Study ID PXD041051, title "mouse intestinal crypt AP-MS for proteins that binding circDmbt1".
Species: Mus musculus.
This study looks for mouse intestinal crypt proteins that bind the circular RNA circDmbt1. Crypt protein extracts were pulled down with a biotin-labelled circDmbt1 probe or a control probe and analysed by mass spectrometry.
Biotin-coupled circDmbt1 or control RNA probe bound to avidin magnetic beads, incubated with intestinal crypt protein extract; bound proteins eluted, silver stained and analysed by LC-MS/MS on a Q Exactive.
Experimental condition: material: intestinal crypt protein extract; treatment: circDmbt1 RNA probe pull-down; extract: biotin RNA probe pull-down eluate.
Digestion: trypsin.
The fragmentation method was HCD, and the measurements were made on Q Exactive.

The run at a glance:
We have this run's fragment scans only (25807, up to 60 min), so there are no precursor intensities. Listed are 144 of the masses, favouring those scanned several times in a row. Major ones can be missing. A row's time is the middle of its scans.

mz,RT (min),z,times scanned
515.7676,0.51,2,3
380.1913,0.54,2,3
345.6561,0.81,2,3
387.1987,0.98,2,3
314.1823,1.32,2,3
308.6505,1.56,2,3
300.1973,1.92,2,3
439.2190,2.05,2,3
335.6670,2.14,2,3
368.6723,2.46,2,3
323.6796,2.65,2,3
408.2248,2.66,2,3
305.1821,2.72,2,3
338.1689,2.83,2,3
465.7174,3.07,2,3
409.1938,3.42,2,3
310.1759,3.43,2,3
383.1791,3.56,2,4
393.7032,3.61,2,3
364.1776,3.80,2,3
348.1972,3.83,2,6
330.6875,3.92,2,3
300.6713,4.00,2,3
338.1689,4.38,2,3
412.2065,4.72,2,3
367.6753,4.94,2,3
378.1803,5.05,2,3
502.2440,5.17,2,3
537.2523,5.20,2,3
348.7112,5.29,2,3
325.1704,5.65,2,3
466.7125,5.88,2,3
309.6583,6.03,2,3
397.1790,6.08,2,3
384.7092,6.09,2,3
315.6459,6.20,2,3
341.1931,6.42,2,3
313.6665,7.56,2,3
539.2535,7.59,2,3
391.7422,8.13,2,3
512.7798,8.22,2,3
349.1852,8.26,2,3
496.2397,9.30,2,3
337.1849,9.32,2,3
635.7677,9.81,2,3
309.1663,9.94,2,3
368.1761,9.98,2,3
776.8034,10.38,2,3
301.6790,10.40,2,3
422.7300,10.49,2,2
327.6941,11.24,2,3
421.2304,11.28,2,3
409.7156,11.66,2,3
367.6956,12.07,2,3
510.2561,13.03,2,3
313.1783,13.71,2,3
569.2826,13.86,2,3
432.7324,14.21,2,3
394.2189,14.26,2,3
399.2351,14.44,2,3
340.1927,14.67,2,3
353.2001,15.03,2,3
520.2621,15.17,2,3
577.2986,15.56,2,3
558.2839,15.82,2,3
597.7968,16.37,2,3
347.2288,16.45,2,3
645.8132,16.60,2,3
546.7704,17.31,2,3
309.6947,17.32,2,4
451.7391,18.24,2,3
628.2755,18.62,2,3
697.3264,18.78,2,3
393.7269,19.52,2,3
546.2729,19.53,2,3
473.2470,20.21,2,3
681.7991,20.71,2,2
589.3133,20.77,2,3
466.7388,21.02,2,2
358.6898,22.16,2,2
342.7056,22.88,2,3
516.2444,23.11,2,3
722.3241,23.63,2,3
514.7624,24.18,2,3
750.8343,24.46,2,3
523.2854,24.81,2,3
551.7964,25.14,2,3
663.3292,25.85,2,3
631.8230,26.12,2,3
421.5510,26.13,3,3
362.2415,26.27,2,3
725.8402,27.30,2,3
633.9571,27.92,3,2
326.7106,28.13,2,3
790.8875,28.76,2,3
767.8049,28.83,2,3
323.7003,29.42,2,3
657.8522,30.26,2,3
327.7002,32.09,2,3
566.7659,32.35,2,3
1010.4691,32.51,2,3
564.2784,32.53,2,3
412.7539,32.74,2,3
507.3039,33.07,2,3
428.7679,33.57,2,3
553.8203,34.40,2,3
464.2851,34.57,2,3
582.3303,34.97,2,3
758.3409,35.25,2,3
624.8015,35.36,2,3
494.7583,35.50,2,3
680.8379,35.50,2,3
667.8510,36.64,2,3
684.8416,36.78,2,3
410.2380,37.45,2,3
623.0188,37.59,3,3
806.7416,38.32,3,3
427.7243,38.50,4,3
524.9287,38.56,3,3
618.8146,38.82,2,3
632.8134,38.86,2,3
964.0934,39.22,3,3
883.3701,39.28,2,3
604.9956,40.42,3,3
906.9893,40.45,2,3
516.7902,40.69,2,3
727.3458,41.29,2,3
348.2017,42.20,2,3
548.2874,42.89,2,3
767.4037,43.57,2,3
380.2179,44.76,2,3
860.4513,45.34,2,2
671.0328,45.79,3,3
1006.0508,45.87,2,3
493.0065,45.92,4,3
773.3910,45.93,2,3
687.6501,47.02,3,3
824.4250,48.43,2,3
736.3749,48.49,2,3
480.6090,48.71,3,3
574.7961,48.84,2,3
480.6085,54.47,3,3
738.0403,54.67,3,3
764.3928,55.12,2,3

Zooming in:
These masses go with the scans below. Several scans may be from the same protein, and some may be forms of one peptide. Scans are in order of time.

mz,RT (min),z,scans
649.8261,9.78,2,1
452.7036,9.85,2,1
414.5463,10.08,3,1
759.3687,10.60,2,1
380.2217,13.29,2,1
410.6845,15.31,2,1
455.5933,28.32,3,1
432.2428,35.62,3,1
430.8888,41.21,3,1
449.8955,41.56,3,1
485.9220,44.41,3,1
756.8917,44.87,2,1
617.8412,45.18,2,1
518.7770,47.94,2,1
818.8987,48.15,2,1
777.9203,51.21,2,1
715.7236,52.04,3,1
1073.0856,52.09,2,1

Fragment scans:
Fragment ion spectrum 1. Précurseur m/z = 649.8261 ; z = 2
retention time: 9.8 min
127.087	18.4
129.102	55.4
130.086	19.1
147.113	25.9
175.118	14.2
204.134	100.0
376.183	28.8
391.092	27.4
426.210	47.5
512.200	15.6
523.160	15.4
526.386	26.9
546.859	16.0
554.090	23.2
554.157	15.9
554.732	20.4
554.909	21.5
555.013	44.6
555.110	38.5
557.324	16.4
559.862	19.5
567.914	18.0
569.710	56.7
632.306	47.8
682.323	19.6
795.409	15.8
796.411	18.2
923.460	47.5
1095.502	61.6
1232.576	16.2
Peak labels: 147.113 -> y1 +K, 204.134 -> y2 +G, 376.183 -> y4 +GD, 426.210 -> b3 +[Carbamidomethyl]-RPD, 682.323 -> b5 +QQ, 795.409 -> b6 +L, 923.460 -> b7 +Q, 1095.502 -> b9 +GD, 129.102 -> y1-18, 130.086 -> y1-17
Putative IDs:
1) [Carbamidomethyl]-RPDQQLQGDGK (medium)
From: SERPINE1 mRNA-binding protein 1 (Serbp1, Q9CY58), if the peptide is right

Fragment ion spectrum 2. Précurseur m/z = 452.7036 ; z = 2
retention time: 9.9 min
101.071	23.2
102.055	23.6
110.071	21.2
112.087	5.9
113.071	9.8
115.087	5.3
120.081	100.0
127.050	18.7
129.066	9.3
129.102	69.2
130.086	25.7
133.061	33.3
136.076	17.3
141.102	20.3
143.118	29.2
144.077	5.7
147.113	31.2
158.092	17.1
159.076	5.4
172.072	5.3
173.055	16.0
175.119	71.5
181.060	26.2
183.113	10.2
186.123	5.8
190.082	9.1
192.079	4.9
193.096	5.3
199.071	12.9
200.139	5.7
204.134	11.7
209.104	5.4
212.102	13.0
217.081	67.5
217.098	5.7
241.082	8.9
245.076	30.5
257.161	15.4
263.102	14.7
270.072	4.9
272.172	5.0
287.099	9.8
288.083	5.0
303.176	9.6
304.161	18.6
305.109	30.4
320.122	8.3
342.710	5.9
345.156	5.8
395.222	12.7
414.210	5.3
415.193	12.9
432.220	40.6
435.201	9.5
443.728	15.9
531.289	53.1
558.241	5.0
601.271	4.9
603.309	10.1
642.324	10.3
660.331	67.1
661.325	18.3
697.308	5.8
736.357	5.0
Peak labels: 175.119 -> y1 +R, 304.161 -> y2 +E, 432.220 -> y3 +Q, 531.289 -> y4 +V, 660.331 -> y5 +E, 245.076 -> b2 +DE, 158.092 -> y1-17, 414.210 -> y3-18, 415.193 -> y3-17, 642.324 -> y5-18, 217.081 -> a2, 101.071 -> imm Q, 102.055 -> imm E, 112.087 -> imm R-17
Putative IDs:
1) DEEVQER (high)
From: Decapping and exoribonuclease protein (Dxo, O70348)

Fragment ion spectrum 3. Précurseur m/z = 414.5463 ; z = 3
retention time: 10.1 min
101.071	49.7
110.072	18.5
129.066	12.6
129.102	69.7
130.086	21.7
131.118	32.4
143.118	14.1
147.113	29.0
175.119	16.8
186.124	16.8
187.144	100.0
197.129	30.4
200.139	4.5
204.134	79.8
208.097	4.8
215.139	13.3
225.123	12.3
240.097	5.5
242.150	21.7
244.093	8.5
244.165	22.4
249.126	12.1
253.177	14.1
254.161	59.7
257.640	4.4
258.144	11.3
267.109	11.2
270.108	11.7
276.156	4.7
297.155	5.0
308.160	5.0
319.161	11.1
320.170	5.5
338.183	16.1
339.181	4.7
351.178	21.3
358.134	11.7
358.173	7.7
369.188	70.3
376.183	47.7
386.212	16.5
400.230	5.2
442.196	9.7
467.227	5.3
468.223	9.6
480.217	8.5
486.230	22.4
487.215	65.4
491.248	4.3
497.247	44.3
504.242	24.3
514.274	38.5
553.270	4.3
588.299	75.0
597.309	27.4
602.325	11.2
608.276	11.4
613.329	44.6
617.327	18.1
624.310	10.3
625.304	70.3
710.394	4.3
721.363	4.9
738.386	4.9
Peak labels: 147.113 -> y1 +K, 204.134 -> y2 +G, 319.161 -> y3 +D, 376.183 -> y4 +G, 504.242 -> y5 +Q, 617.327 -> y6 +L, 254.161 -> b2 +RP, 369.188 -> b3 +D, 497.247 -> b4 +Q, 249.126 -> b4^2+, 625.304 -> b5 +Q, 738.386 -> b6 +L, 129.102 -> y1-18, 130.086 -> y1-17, 186.124 -> y2-18, 358.173 -> y4-18, 486.230 -> y5-18, 487.215 -> y5-17, 351.178 -> b3-18, 480.217 -> b4-17, 608.276 -> b5-17, 721.363 -> b6-17, 597.309 -> a5, 710.394 -> a6, 242.150 -> QL internal, 244.093 -> DQ internal, 358.134 -> QGDG internal, 101.071 -> imm Q
Putative IDs:
1) RPDQQLQGDGK (high)
From: SERPINE1 mRNA-binding protein 1 (Serbp1, Q9CY58)

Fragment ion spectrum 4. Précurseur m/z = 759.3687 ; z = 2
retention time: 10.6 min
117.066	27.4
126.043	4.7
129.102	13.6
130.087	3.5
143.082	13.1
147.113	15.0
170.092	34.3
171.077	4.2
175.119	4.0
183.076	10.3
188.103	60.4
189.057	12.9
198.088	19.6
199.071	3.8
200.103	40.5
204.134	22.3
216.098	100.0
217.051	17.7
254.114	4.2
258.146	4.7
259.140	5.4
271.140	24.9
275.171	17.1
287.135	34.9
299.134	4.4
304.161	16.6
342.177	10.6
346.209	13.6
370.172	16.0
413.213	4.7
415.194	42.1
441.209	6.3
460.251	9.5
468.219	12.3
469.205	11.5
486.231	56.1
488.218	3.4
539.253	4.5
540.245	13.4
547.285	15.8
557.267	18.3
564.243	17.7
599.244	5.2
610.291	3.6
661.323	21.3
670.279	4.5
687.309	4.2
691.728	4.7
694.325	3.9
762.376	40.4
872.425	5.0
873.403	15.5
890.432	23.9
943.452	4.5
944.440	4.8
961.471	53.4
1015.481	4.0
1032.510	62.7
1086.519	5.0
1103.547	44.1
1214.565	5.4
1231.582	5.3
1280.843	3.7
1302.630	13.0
Peak labels: 147.113 -> y1 +K, 204.134 -> y2 +G, 275.171 -> y3 +A, 346.209 -> y4 +A, 460.251 -> y5 +N, 547.285 -> y6 +S, 661.323 -> y7 +N, 762.376 -> y8 +T, 890.432 -> y9 +Q, 961.471 -> y10 +A, 1032.510 -> y11 +A, 1103.547 -> y12 +A, 1302.630 -> y14 +AQ, 216.098 -> b2 +[Carbamidomethyl]-SA, 287.135 -> b3 +A, 415.194 -> b4 +Q, 486.231 -> b5 +A, 557.267 -> b6 +A, 129.102 -> y1-18, 130.087 -> y1-17, 258.146 -> y3-17, 872.425 -> y9-18, 873.403 -> y9-17, 943.452 -> y10-18, 944.440 -> y10-17, 1015.481 -> y11-17, 1086.519 -> y12-17, 198.088 -> b2-18, 468.219 -> b5-18, 469.205 -> b5-17, 539.253 -> b6-18, 540.245 -> b6-17, 610.291 -> b7-18, 117.066 -> a1, 188.103 -> a2, 259.140 -> a3, 143.082 -> AA internal, 200.103 -> AQ internal, 271.140 -> AAQ internal, 342.177 -> AAQA internal
Putative IDs:
1) [Carbamidomethyl]-SAAQAAAQTNSNAAGK (medium)
From: SERPINE1 mRNA-binding protein 1 (Serbp1, Q9CY58), if the peptide is right

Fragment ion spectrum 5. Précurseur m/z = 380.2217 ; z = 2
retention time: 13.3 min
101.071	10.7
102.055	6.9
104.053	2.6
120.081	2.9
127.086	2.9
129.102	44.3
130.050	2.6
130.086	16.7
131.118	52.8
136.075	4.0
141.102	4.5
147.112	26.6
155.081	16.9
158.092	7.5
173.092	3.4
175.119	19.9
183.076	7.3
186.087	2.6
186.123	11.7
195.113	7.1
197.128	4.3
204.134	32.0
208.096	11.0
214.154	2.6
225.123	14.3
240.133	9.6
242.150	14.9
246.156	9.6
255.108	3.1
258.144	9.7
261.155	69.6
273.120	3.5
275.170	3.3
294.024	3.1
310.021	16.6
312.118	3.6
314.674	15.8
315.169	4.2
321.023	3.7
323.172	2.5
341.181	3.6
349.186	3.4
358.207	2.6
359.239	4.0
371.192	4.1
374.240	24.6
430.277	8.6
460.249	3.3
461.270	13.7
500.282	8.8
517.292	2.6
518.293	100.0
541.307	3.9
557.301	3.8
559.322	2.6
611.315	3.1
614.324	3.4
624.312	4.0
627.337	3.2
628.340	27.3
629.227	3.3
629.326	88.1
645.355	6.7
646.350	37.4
Peak labels: 147.112 -> y1 +K, 204.134 -> y2 +G, 261.155 -> y3 +G, 374.240 -> y4 +L, 461.270 -> y5 +S, 518.293 -> y6 +G, 646.350 -> y7 +Q, 242.150 -> b2 +IQ, 129.102 -> y1-18, 130.086 -> y1-17, 186.123 -> y2-18, 500.282 -> y6-18, 628.340 -> y7-18, 629.326 -> y7-17, 314.674 -> y7-18^2+, 315.169 -> y7-17^2+, 225.123 -> b2-17, 214.154 -> a2, 158.092 -> QG-28 internal, 186.087 -> QG internal, 240.133 -> GSL-18 internal, 255.108 -> QGS-18 internal, 258.144 -> GSL internal, 273.120 -> QGS internal, 101.071 -> imm Q
Putative IDs:
1) IQGSLGGK (high)
From: Long-chain-fatty-acid--CoA ligase 5 (Acsl5, Q8JZR0)

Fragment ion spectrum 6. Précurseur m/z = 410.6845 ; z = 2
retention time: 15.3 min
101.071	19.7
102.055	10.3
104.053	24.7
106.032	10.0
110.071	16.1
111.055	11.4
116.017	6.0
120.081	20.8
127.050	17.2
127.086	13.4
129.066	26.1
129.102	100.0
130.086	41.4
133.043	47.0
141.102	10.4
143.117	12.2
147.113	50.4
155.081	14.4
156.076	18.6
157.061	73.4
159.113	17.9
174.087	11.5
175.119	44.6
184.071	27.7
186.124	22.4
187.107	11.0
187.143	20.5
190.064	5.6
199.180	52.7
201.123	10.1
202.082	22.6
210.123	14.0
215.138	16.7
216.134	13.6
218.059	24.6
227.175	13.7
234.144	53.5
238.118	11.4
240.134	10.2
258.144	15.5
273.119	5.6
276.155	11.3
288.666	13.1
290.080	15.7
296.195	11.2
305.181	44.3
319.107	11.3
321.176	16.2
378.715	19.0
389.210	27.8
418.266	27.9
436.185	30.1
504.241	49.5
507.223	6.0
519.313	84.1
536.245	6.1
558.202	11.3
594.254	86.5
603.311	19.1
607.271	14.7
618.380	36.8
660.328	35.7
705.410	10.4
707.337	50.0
Peak labels: 175.119 -> y1 +R, 389.210 -> y3 +VD, 504.241 -> y4 +D, 603.311 -> y5 +V, 660.328 -> y6 +G, 218.059 -> b2 +C[Carbamidomethyl]G, 273.119 -> y2-17, 133.043 -> a1, 190.064 -> a2
Putative IDs:
1) C[Carbamidomethyl]GVDVDR (high)
From: Solute carrier family 26 member 6 (Slc26a6, Q8CIW6)

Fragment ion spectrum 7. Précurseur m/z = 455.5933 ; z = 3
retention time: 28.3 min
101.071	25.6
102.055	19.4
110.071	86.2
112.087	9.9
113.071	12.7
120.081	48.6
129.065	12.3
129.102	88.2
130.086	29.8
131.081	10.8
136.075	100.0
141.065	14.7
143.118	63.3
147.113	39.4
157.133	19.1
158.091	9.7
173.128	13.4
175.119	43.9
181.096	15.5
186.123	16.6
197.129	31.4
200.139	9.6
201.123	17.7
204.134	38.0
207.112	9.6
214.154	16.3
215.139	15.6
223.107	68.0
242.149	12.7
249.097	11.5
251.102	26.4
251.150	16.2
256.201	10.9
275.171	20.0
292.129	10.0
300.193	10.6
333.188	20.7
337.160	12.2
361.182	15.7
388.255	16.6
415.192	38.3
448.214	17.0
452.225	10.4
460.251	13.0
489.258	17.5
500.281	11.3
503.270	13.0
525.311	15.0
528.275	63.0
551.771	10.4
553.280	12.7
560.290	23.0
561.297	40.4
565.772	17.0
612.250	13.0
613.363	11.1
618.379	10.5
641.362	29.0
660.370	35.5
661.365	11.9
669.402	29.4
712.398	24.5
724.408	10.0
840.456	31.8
Peak labels: 147.113 -> y1 +K, 204.134 -> y2 +G, 275.171 -> y3 +A, 388.255 -> y4 +L, 525.311 -> y5 +H, 724.408 -> y7 +AQ, 415.192 -> b3 +REE, 528.275 -> b4 +L, 641.362 -> b5 +L, 712.398 -> b6 +A, 840.456 -> b7 +Q, 489.258 -> b8^2+ +H, 129.102 -> y1-18, 130.086 -> y1-17, 186.123 -> y2-18, 500.281 -> a4, 613.363 -> a5, 242.149 -> LAG internal, 337.160 -> AQH internal, 101.071 -> imm Q, 102.055 -> imm E, 110.071 -> imm H, 112.087 -> imm R-17
Putative IDs:
1) REELLAQHLAGK (high)
From: Epiplakin (Eppk1, Q8R0W0)

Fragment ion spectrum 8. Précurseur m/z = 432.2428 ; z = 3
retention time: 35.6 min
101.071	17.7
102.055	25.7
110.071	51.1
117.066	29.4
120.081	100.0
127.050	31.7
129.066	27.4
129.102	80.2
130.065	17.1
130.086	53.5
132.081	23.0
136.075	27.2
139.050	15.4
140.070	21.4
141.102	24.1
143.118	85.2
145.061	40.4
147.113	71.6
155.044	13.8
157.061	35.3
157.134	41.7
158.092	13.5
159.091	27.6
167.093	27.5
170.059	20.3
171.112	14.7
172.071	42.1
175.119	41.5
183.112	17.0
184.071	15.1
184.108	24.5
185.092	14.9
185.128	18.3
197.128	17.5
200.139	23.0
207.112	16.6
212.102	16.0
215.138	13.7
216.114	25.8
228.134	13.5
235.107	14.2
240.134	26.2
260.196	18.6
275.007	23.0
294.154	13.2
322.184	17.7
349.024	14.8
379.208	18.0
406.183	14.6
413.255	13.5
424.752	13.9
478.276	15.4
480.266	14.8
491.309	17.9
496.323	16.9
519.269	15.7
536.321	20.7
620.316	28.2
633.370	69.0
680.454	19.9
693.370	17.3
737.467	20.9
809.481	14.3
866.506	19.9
Peak labels: no ion series assigned
Putative IDs: no confident match

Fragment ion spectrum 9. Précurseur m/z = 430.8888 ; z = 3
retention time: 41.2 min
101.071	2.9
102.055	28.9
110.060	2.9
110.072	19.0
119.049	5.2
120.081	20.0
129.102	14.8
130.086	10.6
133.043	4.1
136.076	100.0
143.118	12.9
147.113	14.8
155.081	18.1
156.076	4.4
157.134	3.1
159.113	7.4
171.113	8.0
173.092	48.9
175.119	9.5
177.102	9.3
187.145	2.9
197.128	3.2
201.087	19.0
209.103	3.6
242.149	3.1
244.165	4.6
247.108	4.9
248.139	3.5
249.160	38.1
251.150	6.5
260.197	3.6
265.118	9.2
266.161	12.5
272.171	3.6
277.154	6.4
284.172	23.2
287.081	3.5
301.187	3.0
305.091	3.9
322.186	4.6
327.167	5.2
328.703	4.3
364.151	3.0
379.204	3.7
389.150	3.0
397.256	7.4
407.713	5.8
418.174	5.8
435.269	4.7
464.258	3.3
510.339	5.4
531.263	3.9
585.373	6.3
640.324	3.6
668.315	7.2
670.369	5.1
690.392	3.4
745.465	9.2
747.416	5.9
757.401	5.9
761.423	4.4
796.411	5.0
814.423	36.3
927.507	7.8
Peak labels: 147.113 -> y1 +K, 284.172 -> y2 +H, 397.256 -> y3 +L, 510.339 -> y4 +L, 670.369 -> y5 +C[Carbamidomethyl], 757.401 -> y6 +S, 379.204 -> y6^2+, 814.423 -> y7 +G, 407.713 -> y7^2+, 927.507 -> y8 +L, 464.258 -> y8^2+, 201.087 -> b2 +AE, 364.151 -> b3 +Y, 129.102 -> y1-18, 130.086 -> y1-17, 266.161 -> y2-18, 796.411 -> y7-18, 173.092 -> a2, 143.118 -> LG-28 internal, 171.113 -> LG internal, 249.160 -> YL-28 internal, 251.150 -> LH internal, 277.154 -> YL internal, 287.081 -> GSC[Carbamidomethyl]-18 internal, 305.091 -> GSC[Carbamidomethyl] internal, 418.174 -> LGSC[Carbamidomethyl] internal, 102.055 -> imm E, 110.072 -> imm H, 133.043 -> imm C(cam), 136.076 -> imm Y
Putative IDs:
1) AEYLGSC[Carbamidomethyl]LLHK (high)
From: Long-chain-fatty-acid--CoA ligase 5 (Acsl5, Q8JZR0)

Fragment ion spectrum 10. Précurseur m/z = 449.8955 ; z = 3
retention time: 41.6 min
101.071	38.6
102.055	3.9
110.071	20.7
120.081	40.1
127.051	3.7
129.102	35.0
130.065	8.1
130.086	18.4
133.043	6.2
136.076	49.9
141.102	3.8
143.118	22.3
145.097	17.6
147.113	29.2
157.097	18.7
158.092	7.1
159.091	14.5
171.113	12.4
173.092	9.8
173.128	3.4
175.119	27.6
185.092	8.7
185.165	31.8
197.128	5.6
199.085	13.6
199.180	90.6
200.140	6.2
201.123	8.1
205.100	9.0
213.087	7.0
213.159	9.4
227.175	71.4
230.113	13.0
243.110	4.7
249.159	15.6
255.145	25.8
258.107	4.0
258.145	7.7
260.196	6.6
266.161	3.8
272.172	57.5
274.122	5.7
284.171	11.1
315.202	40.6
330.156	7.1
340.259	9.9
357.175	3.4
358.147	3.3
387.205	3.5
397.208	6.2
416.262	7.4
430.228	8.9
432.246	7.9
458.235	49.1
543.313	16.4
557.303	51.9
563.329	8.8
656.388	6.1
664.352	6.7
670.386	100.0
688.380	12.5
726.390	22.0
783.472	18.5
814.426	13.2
Peak labels: 147.113 -> y1 +K, 284.171 -> y2 +H, 814.426 -> y7, 258.107 -> b2 +[Carbamidomethyl]-AE, 129.102 -> y1-18, 130.086 -> y1-17, 266.161 -> y2-18, 101.071 -> a1, 230.113 -> a2, 102.055 -> imm E, 110.071 -> imm H, 133.043 -> imm C(cam), 136.076 -> imm Y
Putative IDs:
1) [Carbamidomethyl]-AEYLGSC[Carbamidomethyl]LLHK (very low)
From: Long-chain-fatty-acid--CoA ligase 5 (Acsl5, Q8JZR0), if the peptide is right

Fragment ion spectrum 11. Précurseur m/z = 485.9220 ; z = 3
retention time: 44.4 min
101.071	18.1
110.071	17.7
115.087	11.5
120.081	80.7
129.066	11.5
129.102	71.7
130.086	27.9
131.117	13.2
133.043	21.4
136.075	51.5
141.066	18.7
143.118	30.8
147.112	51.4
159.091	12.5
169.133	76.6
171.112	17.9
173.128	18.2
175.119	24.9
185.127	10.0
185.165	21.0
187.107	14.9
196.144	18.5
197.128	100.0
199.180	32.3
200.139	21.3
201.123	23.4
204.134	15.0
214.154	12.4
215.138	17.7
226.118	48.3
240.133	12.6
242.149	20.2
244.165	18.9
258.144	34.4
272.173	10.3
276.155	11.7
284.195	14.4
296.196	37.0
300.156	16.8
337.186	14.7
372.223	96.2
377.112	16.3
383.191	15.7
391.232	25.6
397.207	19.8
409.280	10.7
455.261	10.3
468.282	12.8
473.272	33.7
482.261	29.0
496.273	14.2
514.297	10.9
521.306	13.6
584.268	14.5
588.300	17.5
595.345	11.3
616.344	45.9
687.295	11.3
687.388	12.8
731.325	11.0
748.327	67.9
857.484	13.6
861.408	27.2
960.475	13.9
Peak labels: 147.112 -> y1 +K, 372.223 -> y3 +PQ, 473.272 -> y4 +T, 588.300 -> y5 +D, 748.327 -> y6 +C[Carbamidomethyl], 861.408 -> y7 +I, 960.475 -> y8 +V, 300.156 -> b3 +ADI, 397.207 -> b4 +P, 496.273 -> b5 +V, 595.345 -> b6 +V, 129.102 -> y1-18, 130.086 -> y1-17, 258.144 -> y2-17, 455.261 -> y4-18, 468.282 -> a5, 296.196 -> PVV internal, 377.112 -> C[Carbamidomethyl]DT internal, 409.280 -> IPVV internal, 101.071 -> imm Q, 133.043 -> imm C(cam)
Putative IDs:
1) ADIPVVIC[Carbamidomethyl]DTPQK (high)
From: Long-chain-fatty-acid--CoA ligase 5 (Acsl5, Q8JZR0)

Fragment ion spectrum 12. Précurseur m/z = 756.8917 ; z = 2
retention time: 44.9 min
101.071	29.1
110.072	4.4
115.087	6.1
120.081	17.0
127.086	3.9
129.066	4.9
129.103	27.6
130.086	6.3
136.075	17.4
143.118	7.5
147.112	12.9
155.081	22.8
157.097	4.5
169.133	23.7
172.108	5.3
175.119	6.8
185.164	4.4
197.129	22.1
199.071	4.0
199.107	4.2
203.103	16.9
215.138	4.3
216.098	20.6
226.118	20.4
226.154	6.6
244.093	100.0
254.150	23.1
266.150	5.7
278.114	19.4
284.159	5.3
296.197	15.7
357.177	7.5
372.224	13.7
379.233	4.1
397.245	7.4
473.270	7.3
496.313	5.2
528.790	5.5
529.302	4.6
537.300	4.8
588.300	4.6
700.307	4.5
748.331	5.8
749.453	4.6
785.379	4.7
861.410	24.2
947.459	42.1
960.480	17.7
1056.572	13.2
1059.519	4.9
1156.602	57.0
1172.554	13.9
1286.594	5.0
Against scan 11, the neutral mass is about 57.02 Da heavier. The peaks in common include scan 11's y1, y3, y4, y5, y6, y7 and y8. Moved by the same mass: that scan's b3 to 357.177.
Peak labels: 147.112 -> y1 +K, 372.224 -> y3 +PQ, 473.270 -> y4 +T, 588.300 -> y5 +D, 748.331 -> y6 +C[Carbamidomethyl], 861.410 -> y7 +I, 960.480 -> y8 +V, 1156.602 -> y10 +PV, 129.066 -> b1 +[Carbamidomethyl]-A, 244.093 -> b2 +D, 357.177 -> b3 +I, 129.103 -> y1-18, 130.086 -> y1-17, 101.071 -> a1, 216.098 -> a2, 169.133 -> PV-28 internal, 197.129 -> PV internal, 199.107 -> TP internal, 226.118 -> PQ internal, 296.197 -> PVV internal
Putative IDs:
1) [Carbamidomethyl]-ADIPVVIC[Carbamidomethyl]DTPQK (medium)
From: Long-chain-fatty-acid--CoA ligase 5 (Acsl5, Q8JZR0), if the peptide is right

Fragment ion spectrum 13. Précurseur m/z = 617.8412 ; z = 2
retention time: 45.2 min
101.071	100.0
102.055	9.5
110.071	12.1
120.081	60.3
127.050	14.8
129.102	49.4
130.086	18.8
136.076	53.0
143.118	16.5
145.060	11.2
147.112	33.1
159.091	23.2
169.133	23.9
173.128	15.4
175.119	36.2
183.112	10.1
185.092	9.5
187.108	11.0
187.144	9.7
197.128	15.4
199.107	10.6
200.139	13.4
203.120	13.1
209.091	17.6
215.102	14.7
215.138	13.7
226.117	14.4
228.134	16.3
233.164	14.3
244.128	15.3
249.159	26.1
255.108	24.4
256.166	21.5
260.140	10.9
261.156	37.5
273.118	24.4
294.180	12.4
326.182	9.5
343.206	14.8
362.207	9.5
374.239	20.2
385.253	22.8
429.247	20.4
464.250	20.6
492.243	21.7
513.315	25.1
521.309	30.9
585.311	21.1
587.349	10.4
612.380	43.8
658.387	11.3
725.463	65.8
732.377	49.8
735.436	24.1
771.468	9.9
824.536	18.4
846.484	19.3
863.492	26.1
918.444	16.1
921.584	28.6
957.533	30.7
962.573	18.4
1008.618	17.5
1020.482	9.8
Peak labels: 147.112 -> y1 +K, 261.156 -> y2 +N, 374.239 -> y3 +L, 521.309 -> y4 +F, 735.436 -> y6 +TI, 863.492 -> y7 +Q, 962.573 -> y8 +V, 145.060 -> b2 +GS, 273.118 -> b3 +Q, 129.102 -> y1-18, 130.086 -> y1-17, 244.128 -> y2-17, 846.484 -> y7-17, 127.050 -> b2-18, 255.108 -> b3-18, 362.207 -> TIF internal, 101.071 -> imm Q, 120.081 -> imm F
Putative IDs:
1) GSQVQTIFLNK (high)
From: NACHT, LRR and PYD domains-containing protein 6 (Nlrp6, Q91WS2)

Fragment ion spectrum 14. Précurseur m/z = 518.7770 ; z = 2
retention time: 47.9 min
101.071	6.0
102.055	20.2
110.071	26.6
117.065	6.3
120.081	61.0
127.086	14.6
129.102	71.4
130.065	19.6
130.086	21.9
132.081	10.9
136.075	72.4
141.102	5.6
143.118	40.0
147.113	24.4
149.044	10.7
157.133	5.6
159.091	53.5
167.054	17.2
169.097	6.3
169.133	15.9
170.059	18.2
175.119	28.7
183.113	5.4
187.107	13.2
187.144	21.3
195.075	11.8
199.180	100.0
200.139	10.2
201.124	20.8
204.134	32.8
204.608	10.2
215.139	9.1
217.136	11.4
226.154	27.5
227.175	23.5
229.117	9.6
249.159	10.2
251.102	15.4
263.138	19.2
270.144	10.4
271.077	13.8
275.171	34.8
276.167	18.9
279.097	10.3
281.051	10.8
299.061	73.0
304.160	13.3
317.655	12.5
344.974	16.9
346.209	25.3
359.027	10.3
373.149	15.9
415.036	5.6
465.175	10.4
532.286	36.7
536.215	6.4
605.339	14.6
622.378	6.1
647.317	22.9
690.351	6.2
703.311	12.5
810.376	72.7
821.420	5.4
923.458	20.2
Peak labels: 147.113 -> y1 +K, 204.134 -> y2 +G, 275.171 -> y3 +A, 346.209 -> y4 +A, 532.286 -> y5 +W, 647.317 -> y6 +D, 810.376 -> y7 +Y, 923.458 -> y8 +L, 227.175 -> b2 +IL, 129.102 -> y1-18, 130.086 -> y1-17, 187.107 -> y2-17, 199.180 -> a2, 373.149 -> DWA internal, 465.175 -> YDW internal, 536.215 -> YDWA internal, 136.075 -> imm Y, 159.091 -> imm W
Putative IDs:
1) ILYDWAAGK (high)
From: NACHT, LRR and PYD domains-containing protein 6 (Nlrp6, Q91WS2)

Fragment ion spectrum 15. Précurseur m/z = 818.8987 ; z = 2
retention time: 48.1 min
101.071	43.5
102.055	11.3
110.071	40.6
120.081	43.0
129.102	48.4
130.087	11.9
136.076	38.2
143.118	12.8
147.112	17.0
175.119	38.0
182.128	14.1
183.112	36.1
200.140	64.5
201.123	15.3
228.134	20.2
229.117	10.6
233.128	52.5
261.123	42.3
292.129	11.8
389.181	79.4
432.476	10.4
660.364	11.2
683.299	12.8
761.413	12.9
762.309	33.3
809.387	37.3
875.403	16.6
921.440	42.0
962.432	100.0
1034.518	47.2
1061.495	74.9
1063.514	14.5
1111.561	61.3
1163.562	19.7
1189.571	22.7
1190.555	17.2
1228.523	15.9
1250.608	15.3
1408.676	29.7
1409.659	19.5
Peak labels: 175.119 -> y1 +R, 660.364 -> y6, 761.413 -> y7 +T, 921.440 -> y8 +C[Carbamidomethyl], 1034.518 -> y9 +L, 1163.562 -> y10 +E, 1250.608 -> y11 +S, 1408.676 -> y13 +SA, 228.134 -> b2 +QV, 875.403 -> b8, 101.071 -> a1, 200.140 -> a2, 809.387 -> p-18^2+, 102.055 -> imm E
Putative IDs:
1) QVSASELC[Carbamidomethyl]TSGILDR picked at isotope +1 (low)
2) Q[Deamidated]VSASELC[Carbamidomethyl]TSGILDR (low)
From: Epiplakin (Eppk1, Q8R0W0)

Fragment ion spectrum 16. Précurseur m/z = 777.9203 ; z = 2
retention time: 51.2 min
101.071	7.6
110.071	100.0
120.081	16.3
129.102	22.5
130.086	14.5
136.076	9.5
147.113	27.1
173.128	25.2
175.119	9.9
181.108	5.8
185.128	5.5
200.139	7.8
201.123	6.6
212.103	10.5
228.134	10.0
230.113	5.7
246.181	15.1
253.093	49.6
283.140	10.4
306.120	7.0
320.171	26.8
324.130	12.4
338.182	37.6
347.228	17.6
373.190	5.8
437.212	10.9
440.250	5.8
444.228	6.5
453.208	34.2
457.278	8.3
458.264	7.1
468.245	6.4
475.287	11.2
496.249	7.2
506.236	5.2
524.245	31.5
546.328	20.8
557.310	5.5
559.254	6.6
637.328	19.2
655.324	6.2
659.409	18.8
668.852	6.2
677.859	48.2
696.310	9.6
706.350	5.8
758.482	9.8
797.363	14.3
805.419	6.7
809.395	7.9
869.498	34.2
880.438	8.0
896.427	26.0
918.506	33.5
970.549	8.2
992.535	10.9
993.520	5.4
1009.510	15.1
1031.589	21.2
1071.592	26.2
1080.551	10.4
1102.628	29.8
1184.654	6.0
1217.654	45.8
Peak labels: 147.113 -> y1 +K, 246.181 -> y2 +V, 347.228 -> y3 +T, 475.287 -> y4 +Q, 546.328 -> y5 +A, 659.409 -> y6 +L, 758.482 -> y7 +V, 918.506 -> y8 +C[Carbamidomethyl], 1031.589 -> y9 +L, 1102.628 -> y10 +A, 1217.654 -> y11 +D, 677.859 -> y12^2+ +H, 201.123 -> b2 +SL, 338.182 -> b3 +H, 453.208 -> b4 +D, 524.245 -> b5 +A, 637.328 -> b6 +L, 797.363 -> b7 +C[Carbamidomethyl], 896.427 -> b8 +V, 1009.510 -> b9 +L, 1080.551 -> b10 +A, 129.102 -> y1-18, 130.086 -> y1-17, 457.278 -> y4-18, 458.264 -> y4-17, 668.852 -> y12-18^2+, 320.171 -> b3-18, 506.236 -> b5-18, 496.249 -> b9-18^2+, 173.128 -> a2, 185.128 -> AL internal, 212.103 -> QT-18 internal, 230.113 -> QT internal, 253.093 -> HD internal, 324.130 -> HDA internal, 373.190 -> LC[Carbamidomethyl]V internal, 437.212 -> LHDA internal, 444.228 -> ALC[Carbamidomethyl]V internal, 101.071 -> imm Q, 110.071 -> imm H
Putative IDs:
1) SLHDALC[Carbamidomethyl]VLAQTVK (high)
From: T-complex protein 1 subunit beta (Cct2, P80314)

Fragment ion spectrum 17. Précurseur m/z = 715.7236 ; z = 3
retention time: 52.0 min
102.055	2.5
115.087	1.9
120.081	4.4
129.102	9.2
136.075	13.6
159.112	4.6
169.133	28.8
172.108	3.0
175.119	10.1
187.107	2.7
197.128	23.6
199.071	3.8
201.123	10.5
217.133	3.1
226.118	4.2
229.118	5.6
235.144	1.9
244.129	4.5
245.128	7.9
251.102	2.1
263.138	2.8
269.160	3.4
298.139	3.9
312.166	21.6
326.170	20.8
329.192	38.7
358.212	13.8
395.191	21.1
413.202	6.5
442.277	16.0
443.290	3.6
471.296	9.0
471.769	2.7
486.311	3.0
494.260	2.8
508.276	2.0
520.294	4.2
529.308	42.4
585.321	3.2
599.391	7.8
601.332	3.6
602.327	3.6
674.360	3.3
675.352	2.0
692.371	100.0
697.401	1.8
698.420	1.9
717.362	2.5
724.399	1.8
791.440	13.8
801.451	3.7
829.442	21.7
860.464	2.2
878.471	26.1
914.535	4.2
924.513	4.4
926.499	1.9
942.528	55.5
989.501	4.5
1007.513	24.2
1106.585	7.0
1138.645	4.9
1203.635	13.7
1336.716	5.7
Peak labels: 175.119 -> y1 +R, 329.192 -> y3 +PG, 442.277 -> y4 +I, 529.308 -> y5 +S, 692.371 -> y6 +Y, 791.440 -> y7 +V, 878.471 -> y8 +S, 1007.513 -> y9 +E, 1106.585 -> y10 +V, 1203.635 -> y11 +P, 602.327 -> y11^2+, 229.118 -> b2 +DL, 829.442 -> b7, 942.528 -> b8 +L, 471.769 -> b8^2+, 520.294 -> b9^2+ +P, 1138.645 -> b10 +V, 312.166 -> y3-17, 674.360 -> y6-18, 675.352 -> y6-17, 860.464 -> y8-18, 989.501 -> y9-18, 924.513 -> b8-18, 1336.716 -> b12-18, 201.123 -> a2, 801.451 -> a7, 914.535 -> a8, 159.112 -> SV-28 internal, 169.133 -> PV-28 internal, 187.107 -> SV internal, 197.128 -> PV internal, 217.133 -> PF-28 internal, 235.144 -> VY-28 internal, 244.129 -> DK internal, 245.128 -> PF internal, 251.102 -> YS internal, 263.138 -> VY internal, 326.170 -> PVE internal, 358.212 -> PFL internal, 413.202 -> PVES internal, 471.296 -> PFLL internal, 102.055 -> imm E, 120.081 -> imm F, 136.075 -> imm Y
Putative IDs:
1) DLDKPFLLPVESVYSIPGR (high)
From: Elongation factor Tu, mitochondrial (Tufm, Q8BFR5)

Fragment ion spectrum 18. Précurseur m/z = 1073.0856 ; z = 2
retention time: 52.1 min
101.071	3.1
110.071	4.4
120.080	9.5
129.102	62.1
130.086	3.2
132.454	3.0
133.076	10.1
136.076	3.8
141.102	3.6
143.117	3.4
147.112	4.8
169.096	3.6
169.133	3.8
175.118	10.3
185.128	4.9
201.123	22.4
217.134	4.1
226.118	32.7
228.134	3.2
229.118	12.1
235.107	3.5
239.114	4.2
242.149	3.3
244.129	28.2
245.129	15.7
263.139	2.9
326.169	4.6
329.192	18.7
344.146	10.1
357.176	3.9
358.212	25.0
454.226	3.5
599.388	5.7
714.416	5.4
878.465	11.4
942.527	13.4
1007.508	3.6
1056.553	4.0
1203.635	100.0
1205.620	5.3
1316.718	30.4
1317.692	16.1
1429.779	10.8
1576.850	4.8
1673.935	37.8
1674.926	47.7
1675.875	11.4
Same neutral mass as scan 17, in a different charge state and at about the same time. The peaks in common include scan 17's b2, b8, y1, y3, y8, y9 and y11.
Peak labels: 175.118 -> y1 +R, 329.192 -> y3 +PG, 878.465 -> y8, 1007.508 -> y9 +E, 1203.635 -> y11 +PV, 1316.718 -> y12 +L, 1429.779 -> y13 +L, 1576.850 -> y14 +F, 1673.935 -> y15 +P, 229.118 -> b2 +DL, 344.146 -> b3 +D, 942.527 -> b8, 454.226 -> b4-18, 201.123 -> a2, 217.134 -> PF-28 internal, 244.129 -> DK internal, 245.129 -> PF internal, 263.139 -> VY internal, 326.169 -> PVE internal, 358.212 -> PFL internal, 120.080 -> imm F, 136.076 -> imm Y, 1674.926 -> y15 13C
Putative IDs:
1) DLDKPFLLPVESVYSIPGR (high)
From: Elongation factor Tu, mitochondrial (Tufm, Q8BFR5)

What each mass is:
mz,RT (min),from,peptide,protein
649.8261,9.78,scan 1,[Carbamidomethyl]-RPDQQLQGDGK (uncertain),"Serbp1, if the peptide is right"
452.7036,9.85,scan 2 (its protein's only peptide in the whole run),DEEVQER,Dxo (rests on one peptide)
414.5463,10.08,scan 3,RPDQQLQGDGK,Serbp1
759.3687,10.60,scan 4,[Carbamidomethyl]-SAAQAAAQTNSNAAGK (uncertain),"Serbp1, if the peptide is right"
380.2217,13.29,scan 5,IQGSLGGK,Acsl5
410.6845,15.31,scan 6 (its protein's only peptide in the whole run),C[Carbamidomethyl]GVDVDR,Slc26a6 (rests on one peptide)
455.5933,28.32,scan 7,REELLAQHLAGK,Eppk1
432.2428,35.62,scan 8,unknown,-
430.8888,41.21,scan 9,AEYLGSC[Carbamidomethyl]LLHK,Acsl5
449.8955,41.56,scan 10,[Carbamidomethyl]-AEYLGSC[Carbamidomethyl]LLHK (only a guess),"Acsl5, if the peptide is right"
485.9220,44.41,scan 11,ADIPVVIC[Carbamidomethyl]DTPQK,Acsl5
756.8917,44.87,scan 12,[Carbamidomethyl]-ADIPVVIC[Carbamidomethyl]DTPQK (uncertain),"Acsl5, if the peptide is right"
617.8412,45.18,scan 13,GSQVQTIFLNK,Nlrp6
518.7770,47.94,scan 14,ILYDWAAGK,Nlrp6
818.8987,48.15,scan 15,QVSASELC[Carbamidomethyl]TSGILDR picked at isotope +1 (uncertain),Eppk1
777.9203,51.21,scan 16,SLHDALC[Carbamidomethyl]VLAQTVK,Cct2
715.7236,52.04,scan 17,DLDKPFLLPVESVYSIPGR,Tufm
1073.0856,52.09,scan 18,DLDKPFLLPVESVYSIPGR,Tufm

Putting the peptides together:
- Scans 5, 9 and 11: 3 peptides of Long-chain-fatty-acid--CoA ligase 5 (Acsl5, Q8JZR0). These scans cover residues 115-125, 178-190 and 405-412 of its 683 residues. Scans 10 and 12 may belong here too.
- Scans 7 and 15: 2 peptides of Epiplakin (Eppk1, Q8R0W0). These scans cover residues 2660-2671 and 2703-2717 of its 6548 residues.
- Scans 13 and 14: 2 peptides of NACHT, LRR and PYD domains-containing protein 6 (Nlrp6, Q91WS2). These scans cover residues 213-221 and 470-480 of its 869 residues.